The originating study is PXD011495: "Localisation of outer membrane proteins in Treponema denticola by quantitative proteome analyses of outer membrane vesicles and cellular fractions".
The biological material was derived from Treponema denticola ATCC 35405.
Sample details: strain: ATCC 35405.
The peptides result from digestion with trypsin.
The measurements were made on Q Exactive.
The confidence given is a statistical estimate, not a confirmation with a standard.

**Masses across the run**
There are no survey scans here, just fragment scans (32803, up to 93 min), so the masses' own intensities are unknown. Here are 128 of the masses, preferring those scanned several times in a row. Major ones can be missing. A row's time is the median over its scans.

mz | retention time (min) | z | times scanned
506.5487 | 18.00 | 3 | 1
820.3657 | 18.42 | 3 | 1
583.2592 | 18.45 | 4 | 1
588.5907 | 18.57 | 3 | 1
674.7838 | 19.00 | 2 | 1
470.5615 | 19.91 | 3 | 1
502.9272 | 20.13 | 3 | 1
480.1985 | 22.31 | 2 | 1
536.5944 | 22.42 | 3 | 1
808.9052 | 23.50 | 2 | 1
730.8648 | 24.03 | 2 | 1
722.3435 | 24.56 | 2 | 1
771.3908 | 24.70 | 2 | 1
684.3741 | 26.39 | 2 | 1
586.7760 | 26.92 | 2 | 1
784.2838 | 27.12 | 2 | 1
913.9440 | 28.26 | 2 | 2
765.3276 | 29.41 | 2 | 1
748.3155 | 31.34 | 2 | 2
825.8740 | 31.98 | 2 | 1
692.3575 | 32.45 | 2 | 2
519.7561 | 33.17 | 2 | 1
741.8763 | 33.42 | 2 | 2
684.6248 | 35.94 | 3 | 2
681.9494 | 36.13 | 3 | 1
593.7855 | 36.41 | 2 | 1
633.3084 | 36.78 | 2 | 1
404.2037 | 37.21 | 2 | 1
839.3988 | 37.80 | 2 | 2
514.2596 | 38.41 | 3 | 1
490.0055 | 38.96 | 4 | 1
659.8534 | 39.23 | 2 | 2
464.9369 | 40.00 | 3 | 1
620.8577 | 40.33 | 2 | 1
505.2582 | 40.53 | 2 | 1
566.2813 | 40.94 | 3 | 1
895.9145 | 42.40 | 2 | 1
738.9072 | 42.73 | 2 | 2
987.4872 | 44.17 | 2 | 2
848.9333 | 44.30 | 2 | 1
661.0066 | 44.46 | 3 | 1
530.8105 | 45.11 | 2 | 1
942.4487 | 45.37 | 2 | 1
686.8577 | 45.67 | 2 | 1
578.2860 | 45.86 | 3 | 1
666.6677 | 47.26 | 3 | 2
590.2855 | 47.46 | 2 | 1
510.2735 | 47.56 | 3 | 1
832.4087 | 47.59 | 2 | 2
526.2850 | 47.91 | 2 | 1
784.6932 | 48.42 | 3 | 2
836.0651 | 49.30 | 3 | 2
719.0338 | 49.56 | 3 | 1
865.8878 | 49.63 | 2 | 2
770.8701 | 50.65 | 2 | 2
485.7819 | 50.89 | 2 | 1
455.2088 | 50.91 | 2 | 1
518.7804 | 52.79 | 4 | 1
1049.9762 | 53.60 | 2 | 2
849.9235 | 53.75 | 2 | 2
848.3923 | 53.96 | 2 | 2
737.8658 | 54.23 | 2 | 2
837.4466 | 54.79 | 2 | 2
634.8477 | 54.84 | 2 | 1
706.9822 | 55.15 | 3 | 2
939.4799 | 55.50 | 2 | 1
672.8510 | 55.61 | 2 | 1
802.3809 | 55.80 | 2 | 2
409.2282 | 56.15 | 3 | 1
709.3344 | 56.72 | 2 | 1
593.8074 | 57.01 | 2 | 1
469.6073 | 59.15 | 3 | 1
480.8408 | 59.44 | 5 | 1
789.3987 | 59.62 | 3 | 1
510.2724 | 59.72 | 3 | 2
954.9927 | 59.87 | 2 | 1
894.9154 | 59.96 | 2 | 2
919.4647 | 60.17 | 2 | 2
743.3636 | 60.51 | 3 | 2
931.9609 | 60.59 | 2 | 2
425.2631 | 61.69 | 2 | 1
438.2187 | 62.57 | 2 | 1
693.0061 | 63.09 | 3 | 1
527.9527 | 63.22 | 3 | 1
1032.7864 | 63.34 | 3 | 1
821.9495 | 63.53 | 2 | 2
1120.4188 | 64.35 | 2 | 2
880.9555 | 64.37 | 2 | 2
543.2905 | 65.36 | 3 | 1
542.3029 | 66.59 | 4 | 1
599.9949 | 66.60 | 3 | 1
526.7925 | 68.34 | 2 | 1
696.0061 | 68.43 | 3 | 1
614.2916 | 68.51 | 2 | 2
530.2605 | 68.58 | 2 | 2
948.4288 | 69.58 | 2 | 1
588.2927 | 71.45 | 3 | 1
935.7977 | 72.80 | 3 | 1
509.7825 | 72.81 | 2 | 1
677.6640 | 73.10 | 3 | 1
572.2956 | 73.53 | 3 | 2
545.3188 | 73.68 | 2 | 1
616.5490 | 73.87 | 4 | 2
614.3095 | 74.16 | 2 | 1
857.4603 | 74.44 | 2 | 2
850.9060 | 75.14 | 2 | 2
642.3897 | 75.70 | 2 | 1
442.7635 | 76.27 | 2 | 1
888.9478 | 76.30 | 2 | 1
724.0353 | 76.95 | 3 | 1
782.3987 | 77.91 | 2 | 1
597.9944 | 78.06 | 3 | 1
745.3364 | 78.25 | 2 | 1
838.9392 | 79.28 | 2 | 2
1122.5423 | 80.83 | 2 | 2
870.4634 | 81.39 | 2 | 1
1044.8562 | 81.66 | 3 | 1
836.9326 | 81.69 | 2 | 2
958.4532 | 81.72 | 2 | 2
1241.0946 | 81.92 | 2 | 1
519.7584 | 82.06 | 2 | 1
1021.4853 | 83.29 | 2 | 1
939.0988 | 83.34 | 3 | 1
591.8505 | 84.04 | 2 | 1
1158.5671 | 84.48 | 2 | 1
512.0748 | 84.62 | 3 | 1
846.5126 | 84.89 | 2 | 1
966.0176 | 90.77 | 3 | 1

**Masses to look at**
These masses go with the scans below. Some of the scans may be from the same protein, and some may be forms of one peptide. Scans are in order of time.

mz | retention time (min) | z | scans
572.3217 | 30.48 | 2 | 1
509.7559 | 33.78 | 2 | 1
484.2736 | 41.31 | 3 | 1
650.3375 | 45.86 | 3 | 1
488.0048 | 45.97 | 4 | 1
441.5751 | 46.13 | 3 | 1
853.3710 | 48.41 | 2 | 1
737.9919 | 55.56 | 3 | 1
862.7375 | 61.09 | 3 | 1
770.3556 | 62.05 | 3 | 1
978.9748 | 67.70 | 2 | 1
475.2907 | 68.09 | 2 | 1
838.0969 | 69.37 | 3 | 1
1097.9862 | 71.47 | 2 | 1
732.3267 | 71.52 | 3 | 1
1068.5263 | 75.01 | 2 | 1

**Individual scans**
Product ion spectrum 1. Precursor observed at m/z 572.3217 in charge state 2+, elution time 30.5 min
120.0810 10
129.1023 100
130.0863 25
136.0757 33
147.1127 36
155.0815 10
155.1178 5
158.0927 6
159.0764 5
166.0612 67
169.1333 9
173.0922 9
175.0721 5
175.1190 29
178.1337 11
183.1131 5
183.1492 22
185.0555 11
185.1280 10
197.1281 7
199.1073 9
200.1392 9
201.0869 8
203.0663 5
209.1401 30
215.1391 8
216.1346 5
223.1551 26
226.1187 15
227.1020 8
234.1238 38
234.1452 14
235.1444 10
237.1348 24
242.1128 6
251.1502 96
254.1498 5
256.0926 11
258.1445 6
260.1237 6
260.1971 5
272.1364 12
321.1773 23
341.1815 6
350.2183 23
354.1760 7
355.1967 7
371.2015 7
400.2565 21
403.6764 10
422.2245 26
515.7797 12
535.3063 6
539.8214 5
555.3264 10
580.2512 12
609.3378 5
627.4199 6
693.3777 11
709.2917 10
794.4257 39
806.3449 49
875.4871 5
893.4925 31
Possible identities:
1. IHVTGTITSSK [0.99]
Source protein: Transcriptional regulator MntR (TDE_0114, Q73RH4)
Annotation:
- 129.1023: y1-18
- 130.0863: y1-17
- 147.1127: y1
- 216.1346: y2-18
- 223.1551: a2
- 234.1452: y2
- 242.1128: int TGT-18
- 251.1502: b2
- 258.1445: int VTG
- 260.1237: int TGT
- 321.1773: y3
- 350.2183: b3
- 422.2245: y4
- 515.7797: y10^2+
- 535.3063: y5
- 609.3378: b6
- 693.3777: y7
- 794.4257: y8
- 875.4871: y9-18
- 893.4925: y9

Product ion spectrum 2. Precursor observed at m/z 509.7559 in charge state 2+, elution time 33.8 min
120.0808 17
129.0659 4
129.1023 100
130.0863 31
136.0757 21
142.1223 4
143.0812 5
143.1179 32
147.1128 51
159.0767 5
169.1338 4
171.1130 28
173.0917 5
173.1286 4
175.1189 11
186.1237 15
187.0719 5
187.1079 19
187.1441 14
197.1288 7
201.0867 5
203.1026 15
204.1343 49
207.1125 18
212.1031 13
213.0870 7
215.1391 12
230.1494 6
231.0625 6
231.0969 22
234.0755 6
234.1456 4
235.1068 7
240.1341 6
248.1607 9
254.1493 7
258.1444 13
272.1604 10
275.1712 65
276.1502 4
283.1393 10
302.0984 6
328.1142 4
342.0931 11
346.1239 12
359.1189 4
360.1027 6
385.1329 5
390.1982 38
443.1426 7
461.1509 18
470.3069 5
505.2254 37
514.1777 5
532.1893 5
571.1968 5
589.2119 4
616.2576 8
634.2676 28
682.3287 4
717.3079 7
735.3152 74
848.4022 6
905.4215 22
Possible identities:
1. LGITEDDAGK [0.99]
Source protein: Transcriptional regulator MntR (TDE_0114, Q73RH4)
Annotation:
- 129.0659: int AG
- 129.1023: y1-18
- 130.0863: y1-17
- 143.1179: a2
- 147.1128: y1
- 159.0767: int DA-28
- 171.1130: b2
- 186.1237: y2-18
- 187.0719: int DA
- 187.1079: y2-17
- 187.1441: int IT-28
- 197.1288: int IT-18
- 203.1026: int TE-28
- 204.1343: y2
- 213.0870: int TE-18
- 215.1391: int IT
- 231.0625: int DD
- 231.0969: int TE
- 254.1493: int GIT-18
- 258.1444: y3-17
- 272.1604: int GIT
- 275.1712: y3
- 302.0984: int DDA
- 328.1142: int TED-18
- 342.0931: int EDD-18
- 346.1239: int TED
- 359.1189: int DDAG
- 360.1027: int EDD
- 390.1982: y4
- 461.1509: int TEDD
- 505.2254: y5
- 616.2576: y6-18
- 634.2676: y6
- 717.3079: y7-18
- 735.3152: y7
- 848.4022: y8
- 905.4215: y9

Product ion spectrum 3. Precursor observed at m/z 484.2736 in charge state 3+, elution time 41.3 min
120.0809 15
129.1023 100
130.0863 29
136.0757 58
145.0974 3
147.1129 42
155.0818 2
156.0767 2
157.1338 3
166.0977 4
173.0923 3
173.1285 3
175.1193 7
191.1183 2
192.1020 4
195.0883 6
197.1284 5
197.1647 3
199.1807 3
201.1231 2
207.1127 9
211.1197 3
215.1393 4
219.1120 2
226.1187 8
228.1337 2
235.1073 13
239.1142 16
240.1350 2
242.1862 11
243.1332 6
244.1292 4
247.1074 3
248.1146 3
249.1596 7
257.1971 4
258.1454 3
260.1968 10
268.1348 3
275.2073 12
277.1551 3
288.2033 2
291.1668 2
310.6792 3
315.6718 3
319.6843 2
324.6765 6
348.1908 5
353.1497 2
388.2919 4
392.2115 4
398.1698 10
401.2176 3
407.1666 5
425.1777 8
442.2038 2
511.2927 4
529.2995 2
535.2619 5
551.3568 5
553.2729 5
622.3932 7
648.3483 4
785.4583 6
Possible identities:
1. HTADKLYAYLKK [0.99]
Source protein: Transcriptional regulator MntR (TDE_0114, Q73RH4)
Annotation:
- 129.1023: y1-18
- 130.0863: y1-17
- 136.0757: Y immonium
- 145.0974: int TA-28
- 147.1129: y1
- 155.0818: int TA-18
- 173.0923: int TA
- 207.1127: int YA-28
- 211.1197: a2
- 235.1073: int YA
- 239.1142: b2
- 242.1862: int KL
- 244.1292: int DK
- 249.1596: int LY-28
- 257.1971: y2-18
- 268.1348: b5-18^2+
- 275.2073: y2
- 277.1551: int LY
- 324.6765: b6-18^2+
- 348.1908: int LYA
- 388.2919: y3
- 398.1698: int YAY
- 407.1666: b4-18
- 425.1777: b4
- 535.2619: b5-18
- 551.3568: y4
- 553.2729: b5
- 622.3932: y5
- 648.3483: b6-18
- 785.4583: y6

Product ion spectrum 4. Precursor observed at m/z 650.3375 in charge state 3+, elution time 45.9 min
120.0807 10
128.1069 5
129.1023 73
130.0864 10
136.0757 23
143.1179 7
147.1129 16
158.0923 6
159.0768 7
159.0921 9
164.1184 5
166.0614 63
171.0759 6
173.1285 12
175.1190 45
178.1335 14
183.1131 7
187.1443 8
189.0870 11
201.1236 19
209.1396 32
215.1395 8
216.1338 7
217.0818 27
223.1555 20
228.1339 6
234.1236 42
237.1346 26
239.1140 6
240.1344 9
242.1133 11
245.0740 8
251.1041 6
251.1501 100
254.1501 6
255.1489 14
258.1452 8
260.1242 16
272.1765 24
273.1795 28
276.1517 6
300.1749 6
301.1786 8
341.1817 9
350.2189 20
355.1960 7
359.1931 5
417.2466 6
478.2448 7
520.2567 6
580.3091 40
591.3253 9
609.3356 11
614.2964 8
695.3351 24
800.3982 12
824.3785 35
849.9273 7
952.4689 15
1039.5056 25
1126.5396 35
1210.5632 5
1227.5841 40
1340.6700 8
Relative to scan 1, this peptide measures about 805.36 Da heavier. Shared peaks include that scan's b2, b3 and b6. Shifted by that mass: scan 1's y1 to 952.4689 (y7 here), y2 to 1039.5056 (y8 here), y3 to 1126.5396 (y9 here), y4 to 1227.5841 (y10 here), y5 to 1340.6700 (y11 here).
Possible identities:
1. IHVTGTITSSKEDYLER [0.99]
Source protein: Transcriptional regulator MntR (TDE_0114, Q73RH4)
Annotation:
- 136.0757: Y immonium
- 158.0923: y1-17
- 159.0768: int TG
- 171.0759: int TS-18
- 173.1285: int VT-28
- 175.1190: y1
- 183.1131: int VT-18
- 187.1443: int TI-28
- 189.0870: int TS
- 201.1236: int VT
- 209.1396: int HV-28
- 215.1395: int TI
- 216.1338: int SK
- 223.1555: a2
- 237.1346: int HV
- 240.1344: int KE-18
- 242.1133: int TGT-18
- 251.1501: b2
- 258.1452: int KE
- 260.1242: int TGT
- 350.2189: b3
- 359.1931: int VTGT
- 417.2466: y3
- 520.2567: y8^2+
- 580.3091: y4
- 591.3253: b6-18
- 609.3356: b6
- 614.2964: y10^2+
- 695.3351: y5
- 800.3982: y14^2+
- 824.3785: y6
- 849.9273: y15^2+
- 952.4689: y7
- 1039.5056: y8
- 1126.5396: y9
- 1210.5632: y10-17
- 1227.5841: y10
- 1340.6700: y11

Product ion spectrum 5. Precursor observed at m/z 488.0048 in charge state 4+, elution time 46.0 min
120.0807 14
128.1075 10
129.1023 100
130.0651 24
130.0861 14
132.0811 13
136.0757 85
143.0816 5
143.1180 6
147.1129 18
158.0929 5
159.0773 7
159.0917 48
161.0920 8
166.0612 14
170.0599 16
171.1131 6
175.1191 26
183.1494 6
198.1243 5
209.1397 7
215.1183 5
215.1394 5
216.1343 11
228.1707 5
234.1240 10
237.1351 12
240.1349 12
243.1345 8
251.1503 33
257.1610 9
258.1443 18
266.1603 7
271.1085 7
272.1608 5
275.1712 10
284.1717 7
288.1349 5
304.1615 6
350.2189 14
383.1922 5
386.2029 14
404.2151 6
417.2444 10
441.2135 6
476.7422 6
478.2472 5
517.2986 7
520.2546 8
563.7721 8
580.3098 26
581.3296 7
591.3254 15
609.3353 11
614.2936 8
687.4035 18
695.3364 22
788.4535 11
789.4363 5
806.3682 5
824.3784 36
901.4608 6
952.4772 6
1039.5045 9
Same neutral mass as scan 4, at another charge and at about the same time. The peaks in common include that scan's y3, y4, y5, y6, y7, y8, y8^2+ and y10^2+.
Possible identities:
1. IHVTGTITSSKEDYLER [0.99]
Source protein: Transcriptional regulator MntR (TDE_0114, Q73RH4)
Annotation:
- 136.0757: Y immonium
- 158.0929: y1-17
- 175.1191: y1
- 240.1349: int VTG-18
- 251.1503: b2
- 258.1443: int VTG
- 272.1608: int GTI
- 304.1615: y2
- 350.2189: b3
- 404.2151: int TSSK
- 417.2444: y3
- 476.7422: y7^2+
- 520.2546: y8^2+
- 563.7721: y9^2+
- 580.3098: y4
- 591.3254: b6-18
- 609.3353: b6
- 614.2936: y10^2+
- 695.3364: y5
- 806.3682: y6-18
- 824.3784: y6
- 952.4772: y7
- 1039.5045: y8

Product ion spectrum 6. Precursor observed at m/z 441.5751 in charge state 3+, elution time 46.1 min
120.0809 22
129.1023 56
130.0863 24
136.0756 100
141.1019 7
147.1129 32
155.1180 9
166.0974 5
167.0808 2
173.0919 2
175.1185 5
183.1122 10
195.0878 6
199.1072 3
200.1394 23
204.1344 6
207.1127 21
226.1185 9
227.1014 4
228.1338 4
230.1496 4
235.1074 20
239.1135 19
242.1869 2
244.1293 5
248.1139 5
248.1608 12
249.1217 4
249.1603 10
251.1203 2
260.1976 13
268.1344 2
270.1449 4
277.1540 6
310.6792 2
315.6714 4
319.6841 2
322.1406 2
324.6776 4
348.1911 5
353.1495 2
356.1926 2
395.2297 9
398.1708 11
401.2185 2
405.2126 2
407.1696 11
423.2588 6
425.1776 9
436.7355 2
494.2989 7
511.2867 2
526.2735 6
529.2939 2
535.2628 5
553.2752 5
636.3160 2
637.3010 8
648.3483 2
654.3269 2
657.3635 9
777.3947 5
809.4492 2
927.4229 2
Relative to scan 3, this peptide measures about 128.10 Da lighter. Shared peaks include scan 3's b2, b4, b5 and y1. Moved by the same mass: that scan's y3 to 260.1976 (y2 here), y4 to 423.2588 (y3 here), y5 to 494.2989 (y4 here), y6 to 657.3635 (y5 here).
Possible identities:
1. HTADKLYAYLK [0.99]
Source protein: Transcriptional regulator MntR (TDE_0114, Q73RH4)
Annotation:
- 129.1023: y1-18
- 130.0863: y1-17
- 136.0756: Y immonium
- 147.1129: y1
- 173.0919: int TA
- 207.1127: int YA-28
- 235.1074: int YA
- 239.1135: b2
- 242.1869: y2-18
- 244.1293: int DK
- 249.1603: int LY-28
- 260.1976: y2
- 268.1344: b5-18^2+
- 277.1540: int LY
- 324.6776: b6-18^2+
- 348.1911: int LYA
- 398.1708: int YAY
- 407.1696: b4-18
- 423.2588: y3
- 425.1776: b4
- 494.2989: y4
- 535.2628: b5-18
- 553.2752: b5
- 648.3483: b6-18
- 657.3635: y5

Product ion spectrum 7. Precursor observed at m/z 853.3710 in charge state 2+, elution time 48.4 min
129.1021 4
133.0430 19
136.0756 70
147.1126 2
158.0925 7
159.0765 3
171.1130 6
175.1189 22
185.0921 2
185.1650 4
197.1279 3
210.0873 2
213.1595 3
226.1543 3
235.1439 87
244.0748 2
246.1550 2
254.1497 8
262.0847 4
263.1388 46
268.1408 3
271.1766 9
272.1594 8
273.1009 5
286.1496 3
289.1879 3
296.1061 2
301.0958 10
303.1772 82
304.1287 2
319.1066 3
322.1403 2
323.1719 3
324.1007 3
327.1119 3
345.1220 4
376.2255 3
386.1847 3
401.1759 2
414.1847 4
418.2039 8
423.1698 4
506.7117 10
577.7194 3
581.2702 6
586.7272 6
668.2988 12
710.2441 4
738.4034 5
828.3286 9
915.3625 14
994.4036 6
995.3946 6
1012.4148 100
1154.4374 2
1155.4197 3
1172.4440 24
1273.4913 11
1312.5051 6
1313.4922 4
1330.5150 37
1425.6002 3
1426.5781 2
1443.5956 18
Possible identities:
1. YVLGTC[+57.0215]PSC[+57.0215]SYDGAR [0.99]
Source protein: Methionine--tRNA ligase (metG, Q73NT9)
Annotation:
- 133.0430: C(cam) immonium
- 136.0756: Y immonium
- 158.0925: y1-17
- 159.0765: int GT
- 171.1130: int LG
- 175.1189: y1
- 185.0921: int PS
- 185.1650: int VL-28
- 213.1595: int VL
- 235.1439: a2
- 244.0748: int TC[+57.0215]-18
- 246.1550: y2
- 254.1497: int LGT-18
- 262.0847: int TC[+57.0215]
- 263.1388: b2
- 272.1594: int LGT
- 286.1496: y3-17
- 301.0958: int GTC[+57.0215]-18
- 303.1772: y3
- 319.1066: int GTC[+57.0215]
- 327.1119: int C[+57.0215]PS-18
- 345.1220: int C[+57.0215]PS
- 376.2255: b3
- 401.1759: y4-17
- 418.2039: y4
- 506.7117: y9^2+
- 577.7194: y10-18^2+
- 581.2702: y5
- 586.7272: y10^2+
- 668.2988: y6
- 710.2441: int PSC[+57.0215]SYD
- 828.3286: y7
- 915.3625: y8
- 994.4036: y9-18
- 995.3946: y9-17
- 1012.4148: y9
- 1154.4374: y10-18
- 1155.4197: y10-17
- 1172.4440: y10
- 1273.4913: y11
- 1312.5051: y12-18
- 1313.4922: y12-17
- 1330.5150: y12
- 1425.6002: y13-18
- 1426.5781: y13-17
- 1443.5956: y13

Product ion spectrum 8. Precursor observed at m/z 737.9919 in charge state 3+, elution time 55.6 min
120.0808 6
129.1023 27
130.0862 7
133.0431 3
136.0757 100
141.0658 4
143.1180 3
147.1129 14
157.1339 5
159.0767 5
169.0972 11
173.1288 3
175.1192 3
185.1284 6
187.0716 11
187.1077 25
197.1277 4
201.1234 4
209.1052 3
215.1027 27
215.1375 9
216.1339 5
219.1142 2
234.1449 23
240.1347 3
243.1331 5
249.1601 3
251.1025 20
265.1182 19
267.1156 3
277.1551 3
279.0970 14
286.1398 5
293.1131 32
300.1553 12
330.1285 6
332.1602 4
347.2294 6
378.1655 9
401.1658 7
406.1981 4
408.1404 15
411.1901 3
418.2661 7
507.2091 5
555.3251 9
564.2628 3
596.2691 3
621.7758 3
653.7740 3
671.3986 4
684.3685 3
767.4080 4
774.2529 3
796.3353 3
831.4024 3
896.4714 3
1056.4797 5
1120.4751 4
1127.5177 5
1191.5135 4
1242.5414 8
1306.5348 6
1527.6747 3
Possible identities:
1. VDYEIADVDAC[+57.0215]EM[+15.9949]EHAISK as its M+1 isotope [0.99]
Source protein: Transcriptional regulator MntR (TDE_0114, Q73RH4)
Annotation:
- 129.1023: y1-18
- 130.0862: y1-17
- 133.0431: C(cam) immonium
- 136.0757: Y immonium
- 147.1129: y1
- 157.1339: int IA-28
- 159.0767: int AD-28
- 185.1284: int IA
- 187.0716: int AD
- 187.1077: a2
- 201.1234: y4-17^2+
- 209.1052: int HA
- 215.1027: b2
- 215.1375: int EI-28
- 216.1339: y2-18
- 234.1449: y2
- 243.1331: int EI
- 251.1025: int DY-28
- 265.1182: int YE-28
- 279.0970: int DY
- 286.1398: int ADV
- 293.1131: int YE
- 300.1553: int IAD
- 330.1285: int DVD
- 347.2294: y3
- 378.1655: b3
- 401.1658: int ADVD
- 406.1981: int YEI
- 408.1404: int DYE
- 418.2661: y4
- 507.2091: b4
- 555.3251: y5
- 621.7758: y11-64^2+
- 653.7740: y11^2+
- 684.3685: y6
- 767.4080: y7-64
- 796.3353: y14^2+
- 831.4024: y7
- 1056.4797: y9-64
- 1120.4751: y9
- 1127.5177: y10-64
- 1191.5135: y10
- 1242.5414: y11-64
- 1306.5348: y11
- 1527.6747: y14-64

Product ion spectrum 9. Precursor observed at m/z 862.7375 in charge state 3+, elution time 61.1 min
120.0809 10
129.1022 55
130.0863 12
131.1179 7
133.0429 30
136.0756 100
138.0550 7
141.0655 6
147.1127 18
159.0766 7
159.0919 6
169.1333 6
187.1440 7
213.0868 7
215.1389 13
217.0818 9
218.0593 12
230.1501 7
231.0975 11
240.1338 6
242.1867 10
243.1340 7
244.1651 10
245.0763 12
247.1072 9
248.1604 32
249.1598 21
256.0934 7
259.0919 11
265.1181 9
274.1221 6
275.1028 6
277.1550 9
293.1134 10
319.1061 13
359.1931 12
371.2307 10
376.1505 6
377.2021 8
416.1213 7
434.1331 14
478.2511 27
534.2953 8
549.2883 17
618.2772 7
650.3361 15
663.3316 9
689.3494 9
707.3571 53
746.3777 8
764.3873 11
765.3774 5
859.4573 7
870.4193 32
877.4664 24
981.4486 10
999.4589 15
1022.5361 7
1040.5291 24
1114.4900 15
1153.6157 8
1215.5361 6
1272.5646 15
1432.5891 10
Possible identities:
1. LKEYETLYIC[+57.0215]GTDEYGTATETK as its M+1 isotope [0.99]
Source protein: Methionine--tRNA ligase (metG, Q73NT9)
Annotation:
- 129.1022: y1-18
- 130.0863: y1-17
- 133.0429: C(cam) immonium
- 136.0756: Y immonium
- 141.0655: int GT-18
- 147.1127: y1
- 159.0766: int GT
- 187.1440: int TL-28
- 213.0868: int ET-18
- 215.1389: int TL
- 217.0818: int TD
- 218.0593: int C[+57.0215]G
- 230.1501: y2-18
- 231.0975: int ET
- 242.1867: b2
- 245.0763: int DE
- 248.1604: y2
- 249.1598: int LY-28
- 265.1181: int EY-28
- 274.1221: int IC[+57.0215]
- 275.1028: int EY-18
- 277.1550: int LY
- 293.1134: int EY
- 319.1061: int C[+57.0215]GT
- 359.1931: y3-18
- 371.2307: b3
- 377.2021: y3
- 434.1331: int C[+57.0215]GTD
- 478.2511: y4
- 534.2953: b4
- 549.2883: y5
- 650.3361: y6
- 663.3316: b5
- 689.3494: y7-18
- 707.3571: y7
- 746.3777: b6-18
- 764.3873: b6
- 859.4573: b7-18
- 870.4193: y8
- 877.4664: b7
- 981.4486: y9-18
- 999.4589: y9
- 1040.5291: b8
- 1114.4900: y10
- 1153.6157: b9
- 1215.5361: y11
- 1272.5646: y12
- 1432.5891: y13

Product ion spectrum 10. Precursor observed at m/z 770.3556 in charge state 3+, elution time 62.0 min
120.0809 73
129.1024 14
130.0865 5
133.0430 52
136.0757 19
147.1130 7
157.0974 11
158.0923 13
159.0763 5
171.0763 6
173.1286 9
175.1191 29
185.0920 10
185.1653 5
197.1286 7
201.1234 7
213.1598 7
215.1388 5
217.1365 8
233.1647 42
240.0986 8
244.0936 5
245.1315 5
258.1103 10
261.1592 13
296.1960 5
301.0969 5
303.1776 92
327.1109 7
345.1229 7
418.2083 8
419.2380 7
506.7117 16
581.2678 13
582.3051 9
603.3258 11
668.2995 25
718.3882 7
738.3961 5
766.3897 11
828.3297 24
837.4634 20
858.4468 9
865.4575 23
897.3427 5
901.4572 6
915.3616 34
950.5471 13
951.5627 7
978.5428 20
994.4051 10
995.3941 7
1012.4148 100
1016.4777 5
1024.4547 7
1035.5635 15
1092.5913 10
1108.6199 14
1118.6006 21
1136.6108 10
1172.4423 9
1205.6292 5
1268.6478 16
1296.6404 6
Possible identities:
1. FLADRYVLGTC[+57.0215]PSC[+57.0215]SYDGAR as its M+1 isotope [0.99]
Source protein: Methionine--tRNA ligase (metG, Q73NT9)
Annotation:
- 120.0809: F immonium
- 133.0430: C(cam) immonium
- 136.0757: Y immonium
- 157.0974: int PS-28
- 158.0923: y1-17
- 159.0763: int GT
- 175.1191: y1
- 185.0920: int PS
- 185.1653: int VL-28
- 213.1598: int VL
- 233.1647: a2
- 244.0936: int DGA
- 261.1592: b2
- 303.1776: y3
- 327.1109: int C[+57.0215]PS-18
- 345.1229: int C[+57.0215]PS
- 418.2083: y4
- 419.2380: int RYV
- 506.7117: y9^2+
- 581.2678: y5
- 603.3258: b5
- 668.2995: y6
- 738.3961: a6
- 766.3897: b6
- 828.3297: y7
- 837.4634: a7
- 865.4575: b7
- 915.3616: y8
- 950.5471: a8
- 978.5428: b8
- 994.4051: y9-18
- 995.3941: y9-17
- 1012.4148: y9
- 1024.4547: y18^2+
- 1035.5635: b9
- 1108.6199: a10
- 1118.6006: b10-18
- 1136.6108: b10
- 1172.4423: y10
- 1268.6478: a11
- 1296.6404: b11

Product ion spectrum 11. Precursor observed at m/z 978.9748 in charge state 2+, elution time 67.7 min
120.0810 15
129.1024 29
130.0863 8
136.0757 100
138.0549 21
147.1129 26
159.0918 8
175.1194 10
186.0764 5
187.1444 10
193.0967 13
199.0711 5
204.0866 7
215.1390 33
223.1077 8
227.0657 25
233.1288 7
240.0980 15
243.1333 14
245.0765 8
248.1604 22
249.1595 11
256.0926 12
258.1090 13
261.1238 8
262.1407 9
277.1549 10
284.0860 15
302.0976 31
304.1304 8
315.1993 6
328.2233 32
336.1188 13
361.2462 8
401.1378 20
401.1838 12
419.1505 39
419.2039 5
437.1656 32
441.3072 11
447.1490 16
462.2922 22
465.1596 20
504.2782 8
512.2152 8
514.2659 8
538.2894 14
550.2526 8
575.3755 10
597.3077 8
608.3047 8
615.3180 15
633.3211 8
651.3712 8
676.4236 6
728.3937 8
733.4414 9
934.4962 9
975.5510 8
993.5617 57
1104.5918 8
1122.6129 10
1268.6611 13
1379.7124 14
Possible identities:
1. EDGYIEQEPYGTITLTK [0.99]
Source protein: Transcriptional regulator MntR (TDE_0114, Q73RH4)
Annotation:
- 129.1024: y1-18
- 130.0863: y1-17
- 136.0757: Y immonium
- 147.1129: y1
- 187.1444: int TI-28
- 215.1390: int TI
- 227.0657: b2-18
- 233.1288: int PY-28
- 240.0980: int EQ-18
- 243.1333: int IE
- 245.0765: b2
- 248.1604: y2
- 249.1595: int YI-28
- 258.1090: int EQ
- 261.1238: int PY
- 277.1549: int YI
- 284.0860: b3-18
- 302.0976: b3
- 328.2233: int ITL
- 336.1188: int DGY
- 361.2462: y3
- 437.1656: a4
- 447.1490: b4-18
- 462.2922: y4
- 465.1596: b4
- 575.3755: y5
- 633.3211: int PYGTIT
- 676.4236: y6
- 733.4414: y7
- 975.5510: y9-18
- 993.5617: y9
- 1104.5918: y10-18
- 1122.6129: y10
- 1379.7124: y12

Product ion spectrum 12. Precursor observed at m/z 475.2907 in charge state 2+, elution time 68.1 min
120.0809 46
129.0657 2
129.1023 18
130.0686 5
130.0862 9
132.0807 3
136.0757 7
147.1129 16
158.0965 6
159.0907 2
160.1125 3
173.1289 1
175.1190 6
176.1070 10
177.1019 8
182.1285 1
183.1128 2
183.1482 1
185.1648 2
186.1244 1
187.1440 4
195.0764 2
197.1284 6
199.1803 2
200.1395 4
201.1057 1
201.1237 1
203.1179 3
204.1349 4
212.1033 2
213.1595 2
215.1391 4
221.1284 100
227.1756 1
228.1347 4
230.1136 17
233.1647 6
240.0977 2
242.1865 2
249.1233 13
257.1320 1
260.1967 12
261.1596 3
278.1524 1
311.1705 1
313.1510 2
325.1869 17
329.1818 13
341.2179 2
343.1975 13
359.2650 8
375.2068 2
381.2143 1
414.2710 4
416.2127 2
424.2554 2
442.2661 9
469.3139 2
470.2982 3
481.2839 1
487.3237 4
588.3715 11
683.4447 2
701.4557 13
Possible identities:
1. TFLTQVLK [0.99]
Source protein: Transcriptional regulator MntR (TDE_0114, Q73RH4)
Annotation:
- 120.0809: F immonium
- 129.1023: y1-18
- 130.0862: y1-17
- 147.1129: y1
- 185.1648: int VL-28
- 187.1440: int LT-28
- 197.1284: int LT-18
- 200.1395: int QV-28
- 212.1033: int TQ-18
- 213.1595: int VL
- 215.1391: int LT
- 221.1284: a2
- 228.1347: int QV
- 230.1136: int TQ
- 233.1647: int FL-28
- 242.1865: y2-18
- 249.1233: b2
- 260.1967: y2
- 261.1596: int FL
- 311.1705: int TQV-18
- 325.1869: int LTQ-18
- 329.1818: int TQV
- 341.2179: int QVL
- 343.1975: int LTQ
- 359.2650: y3
- 442.2661: int LTQV
- 469.3139: y4-18
- 470.2982: y4-17
- 487.3237: y4
- 588.3715: y5
- 683.4447: y6-18
- 701.4557: y6

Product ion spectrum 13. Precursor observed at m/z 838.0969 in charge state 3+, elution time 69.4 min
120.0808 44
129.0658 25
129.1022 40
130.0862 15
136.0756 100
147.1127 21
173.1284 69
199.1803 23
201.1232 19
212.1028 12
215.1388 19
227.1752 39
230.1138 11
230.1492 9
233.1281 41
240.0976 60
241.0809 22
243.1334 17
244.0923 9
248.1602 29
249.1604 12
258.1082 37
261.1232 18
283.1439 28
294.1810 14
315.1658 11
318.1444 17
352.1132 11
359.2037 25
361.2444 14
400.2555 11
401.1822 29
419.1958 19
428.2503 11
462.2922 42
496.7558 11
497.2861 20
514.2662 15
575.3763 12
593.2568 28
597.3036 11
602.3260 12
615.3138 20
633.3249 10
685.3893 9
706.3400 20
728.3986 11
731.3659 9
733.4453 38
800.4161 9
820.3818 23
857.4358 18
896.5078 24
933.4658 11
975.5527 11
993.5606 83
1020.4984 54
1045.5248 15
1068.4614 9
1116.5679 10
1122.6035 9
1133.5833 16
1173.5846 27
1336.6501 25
Compared with scan 11, the neutral mass is about 555.33 Da heavier. The peaks in common include scan 11's y1, y2, y3, y4, y5, y7, y9 and y10. Moved by the same mass: scan 11's b2 to 800.4161 (b8 here), b3 to 857.4358 (b9 here), b4 to 1020.4984 (b10 here).
Possible identities:
1. SLGGLKEDGYIEQEPYGTITLTK [0.99]
Source protein: Transcriptional regulator MntR (TDE_0114, Q73RH4)
Annotation:
- 129.1022: y1-18
- 130.0862: y1-17
- 136.0756: Y immonium
- 147.1127: y1
- 173.1284: a2
- 201.1232: b2
- 215.1388: int TI
- 230.1138: int EQ-28
- 230.1492: a3
- 233.1281: int PY-28
- 240.0976: int EQ-18
- 243.1334: int IE
- 248.1602: y2
- 258.1082: int EQ
- 261.1232: int PY
- 315.1658: b4
- 318.1444: int PYG
- 361.2444: y3
- 400.2555: a5
- 428.2503: b5
- 462.2922: y4
- 497.2861: y9^2+
- 575.3763: y5
- 633.3249: int PYGTIT
- 685.3893: b7
- 733.4453: y7
- 800.4161: b8
- 857.4358: b9
- 896.5078: y8
- 975.5527: y9-18
- 993.5606: y9
- 1020.4984: b10
- 1122.6035: y10
- 1133.5833: b11

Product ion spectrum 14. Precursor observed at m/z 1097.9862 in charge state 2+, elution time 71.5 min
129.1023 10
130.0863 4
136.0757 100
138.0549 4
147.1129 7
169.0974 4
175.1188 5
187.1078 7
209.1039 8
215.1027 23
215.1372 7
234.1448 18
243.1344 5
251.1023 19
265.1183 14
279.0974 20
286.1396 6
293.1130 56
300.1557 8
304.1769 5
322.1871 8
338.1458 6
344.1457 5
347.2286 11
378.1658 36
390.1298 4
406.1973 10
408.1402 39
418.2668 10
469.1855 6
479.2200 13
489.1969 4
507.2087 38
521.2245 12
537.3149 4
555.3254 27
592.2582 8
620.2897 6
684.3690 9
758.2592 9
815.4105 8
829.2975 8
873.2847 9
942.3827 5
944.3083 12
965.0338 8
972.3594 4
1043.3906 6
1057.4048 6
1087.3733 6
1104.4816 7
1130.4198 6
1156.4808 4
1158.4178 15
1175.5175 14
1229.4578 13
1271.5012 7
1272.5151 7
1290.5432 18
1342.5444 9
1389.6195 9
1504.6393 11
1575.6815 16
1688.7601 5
Possible identities:
1. VDYEIADVDAC[+57.0215]EMEHAISK [0.99]
Source protein: Transcriptional regulator MntR (TDE_0114, Q73RH4)
Annotation:
- 129.1023: y1-18
- 130.0863: y1-17
- 136.0757: Y immonium
- 147.1129: y1
- 187.1078: a2
- 209.1039: int HA
- 215.1027: b2
- 215.1372: int EI-28
- 234.1448: y2
- 243.1344: int EI
- 251.1023: int DY-28
- 265.1183: int YE-28
- 279.0974: int DY
- 286.1396: int ADV
- 293.1130: int YE
- 300.1557: int IAD
- 322.1871: int HAI
- 338.1458: int EHA
- 347.2286: y3
- 378.1658: b3
- 390.1298: int EME
- 406.1973: int YEI
- 408.1402: int DYE
- 418.2668: y4
- 469.1855: int MEHA
- 489.1969: b4-18
- 507.2087: b4
- 521.2245: int DYEI
- 537.3149: y5-18
- 555.3254: y5
- 620.2897: b5
- 684.3690: y6
- 815.4105: y7
- 1104.4816: y9
- 1175.5175: y10
- 1290.5432: y11
- 1389.6195: y12
- 1504.6393: y13
- 1575.6815: y14
- 1688.7601: y15

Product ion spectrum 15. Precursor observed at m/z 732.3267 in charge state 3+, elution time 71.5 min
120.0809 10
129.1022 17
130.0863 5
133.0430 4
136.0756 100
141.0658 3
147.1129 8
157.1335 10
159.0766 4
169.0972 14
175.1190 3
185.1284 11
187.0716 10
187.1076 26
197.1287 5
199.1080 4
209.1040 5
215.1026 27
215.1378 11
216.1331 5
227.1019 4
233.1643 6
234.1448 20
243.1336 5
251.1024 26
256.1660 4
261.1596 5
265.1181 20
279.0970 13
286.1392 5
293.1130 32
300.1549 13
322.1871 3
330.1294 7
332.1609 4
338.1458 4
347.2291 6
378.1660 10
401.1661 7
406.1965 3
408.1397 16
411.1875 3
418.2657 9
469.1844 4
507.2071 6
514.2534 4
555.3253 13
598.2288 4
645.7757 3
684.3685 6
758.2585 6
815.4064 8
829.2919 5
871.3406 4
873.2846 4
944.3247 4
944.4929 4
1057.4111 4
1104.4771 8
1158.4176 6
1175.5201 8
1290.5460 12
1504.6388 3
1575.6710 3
The same neutral mass as scan 14, at another charge and at about the same time. The peaks in common include that scan's y5, y6, y7, y9, y10, y11, y13 and y14.
Possible identities:
1. VDYEIADVDAC[+57.0215]EMEHAISK [0.99]
Source protein: Transcriptional regulator MntR (TDE_0114, Q73RH4)
Annotation:
- 129.1022: y1-18
- 130.0863: y1-17
- 133.0430: C(cam) immonium
- 136.0756: Y immonium
- 147.1129: y1
- 157.1335: int IA-28
- 159.0766: int AD-28
- 185.1284: int IA
- 187.0716: int AD
- 187.1076: a2
- 209.1040: int HA
- 215.1026: b2
- 215.1378: int EI-28
- 216.1331: y2-18
- 234.1448: y2
- 243.1336: int EI
- 251.1024: int DY-28
- 265.1181: int YE-28
- 279.0970: int DY
- 286.1392: int ADV
- 293.1130: int YE
- 300.1549: int IAD
- 322.1871: int HAI
- 330.1294: int DVD
- 338.1458: int EHA
- 347.2291: y3
- 378.1660: b3
- 401.1661: int ADVD
- 406.1965: int YEI
- 408.1397: int DYE
- 418.2657: y4
- 469.1844: int MEHA
- 507.2071: b4
- 555.3253: y5
- 645.7757: y11^2+
- 684.3685: y6
- 815.4064: y7
- 1104.4771: y9
- 1175.5201: y10
- 1290.5460: y11
- 1504.6388: y13
- 1575.6710: y14

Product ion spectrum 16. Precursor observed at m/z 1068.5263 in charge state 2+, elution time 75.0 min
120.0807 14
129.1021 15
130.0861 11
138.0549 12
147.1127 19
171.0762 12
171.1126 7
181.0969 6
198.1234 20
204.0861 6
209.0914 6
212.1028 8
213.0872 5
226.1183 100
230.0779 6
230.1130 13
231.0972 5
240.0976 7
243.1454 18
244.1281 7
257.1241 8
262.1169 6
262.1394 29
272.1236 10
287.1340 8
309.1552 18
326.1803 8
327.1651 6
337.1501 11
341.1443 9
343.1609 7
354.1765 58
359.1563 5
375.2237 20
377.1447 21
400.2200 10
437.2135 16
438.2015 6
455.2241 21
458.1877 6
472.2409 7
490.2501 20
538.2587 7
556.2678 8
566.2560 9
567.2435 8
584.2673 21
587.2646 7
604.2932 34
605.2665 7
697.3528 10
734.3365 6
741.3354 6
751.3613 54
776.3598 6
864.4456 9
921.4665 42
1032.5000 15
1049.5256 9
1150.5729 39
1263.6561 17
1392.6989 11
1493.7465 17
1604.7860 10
Possible identities:
1. TSTPQQTEITQGIFNDLDK [0.99]
Source protein: Methionine--tRNA ligase (metG, Q73NT9)
Annotation:
- 120.0807: F immonium
- 129.1021: y1-18
- 130.0861: y1-17
- 147.1127: y1
- 171.0762: b2-18
- 171.1126: int GI
- 198.1234: int PQ-28
- 212.1028: int QT-18
- 213.0872: int TE-18
- 226.1183: int PQ
- 230.0779: int ND
- 230.1130: int QT
- 231.0972: int TE
- 244.1281: y2-18
- 257.1241: int QQ
- 262.1169: int FN
- 262.1394: y2
- 272.1236: b3-18
- 287.1340: int TQG
- 309.1552: int TPQ-18
- 327.1651: int TPQ
- 341.1443: int QTE-18
- 343.1609: int NDL
- 354.1765: int PQQ
- 359.1563: int QTE
- 375.2237: y3
- 377.1447: int FND
- 400.2200: int ITQG
- 455.2241: int TPQQ
- 458.1877: int NDLD
- 472.2409: y4-18
- 490.2501: y4
- 584.2673: int PQQTE
- 587.2646: y5-17
- 604.2932: y5
- 697.3528: int PQQTEI
- 734.3365: y6-17
- 751.3613: y6
- 864.4456: y7
- 921.4665: y8
- 1032.5000: y9-17
- 1049.5256: y9
- 1150.5729: y10
- 1263.6561: y11
- 1392.6989: y12
- 1493.7465: y13
- 1604.7860: y14-17

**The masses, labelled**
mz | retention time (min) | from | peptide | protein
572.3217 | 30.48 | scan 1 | IHVTGTITSSK | Transcriptional regulator MntR (Q73RH4)
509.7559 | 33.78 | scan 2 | LGITEDDAGK | Transcriptional regulator MntR (Q73RH4)
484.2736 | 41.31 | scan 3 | HTADKLYAYLKK | Transcriptional regulator MntR (Q73RH4)
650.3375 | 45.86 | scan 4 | IHVTGTITSSKEDYLER | Transcriptional regulator MntR (Q73RH4)
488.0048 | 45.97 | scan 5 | IHVTGTITSSKEDYLER | Transcriptional regulator MntR (Q73RH4)
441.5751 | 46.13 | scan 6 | HTADKLYAYLK | Transcriptional regulator MntR (Q73RH4)
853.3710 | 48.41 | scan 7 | YVLGTC[+57.0215]PSC[+57.0215]SYDGAR | metG
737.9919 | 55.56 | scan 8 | VDYEIADVDAC[+57.0215]EM[+15.9949]EHAISK as its M+1 isotope | Transcriptional regulator MntR (Q73RH4)
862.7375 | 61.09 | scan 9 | LKEYETLYIC[+57.0215]GTDEYGTATETK as its M+1 isotope | metG
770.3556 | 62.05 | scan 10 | FLADRYVLGTC[+57.0215]PSC[+57.0215]SYDGAR as its M+1 isotope | metG
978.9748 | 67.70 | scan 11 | EDGYIEQEPYGTITLTK | Transcriptional regulator MntR (Q73RH4)
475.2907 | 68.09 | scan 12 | TFLTQVLK | Transcriptional regulator MntR (Q73RH4)
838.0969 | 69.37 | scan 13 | SLGGLKEDGYIEQEPYGTITLTK | Transcriptional regulator MntR (Q73RH4)
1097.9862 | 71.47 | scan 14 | VDYEIADVDAC[+57.0215]EMEHAISK | Transcriptional regulator MntR (Q73RH4)
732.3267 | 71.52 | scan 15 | VDYEIADVDAC[+57.0215]EMEHAISK | Transcriptional regulator MntR (Q73RH4)
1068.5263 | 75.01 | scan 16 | TSTPQQTEITQGIFNDLDK | metG

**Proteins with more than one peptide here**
- Scans 1, 2, 3, 4, 5, 6, 8, 11, 12, 13, 14 and 15: 9 peptides of Transcriptional regulator MntR (TDE_0114, Q73RH4). These scans cover residues 5-21, 51-73 and 91-139 of its 139 residues.
- Scans 7, 9, 10 and 16: 4 peptides of Methionine--tRNA ligase (metG, Q73NT9). These scans cover residues 37-58, 94-112 and 132-151 of its 793 residues.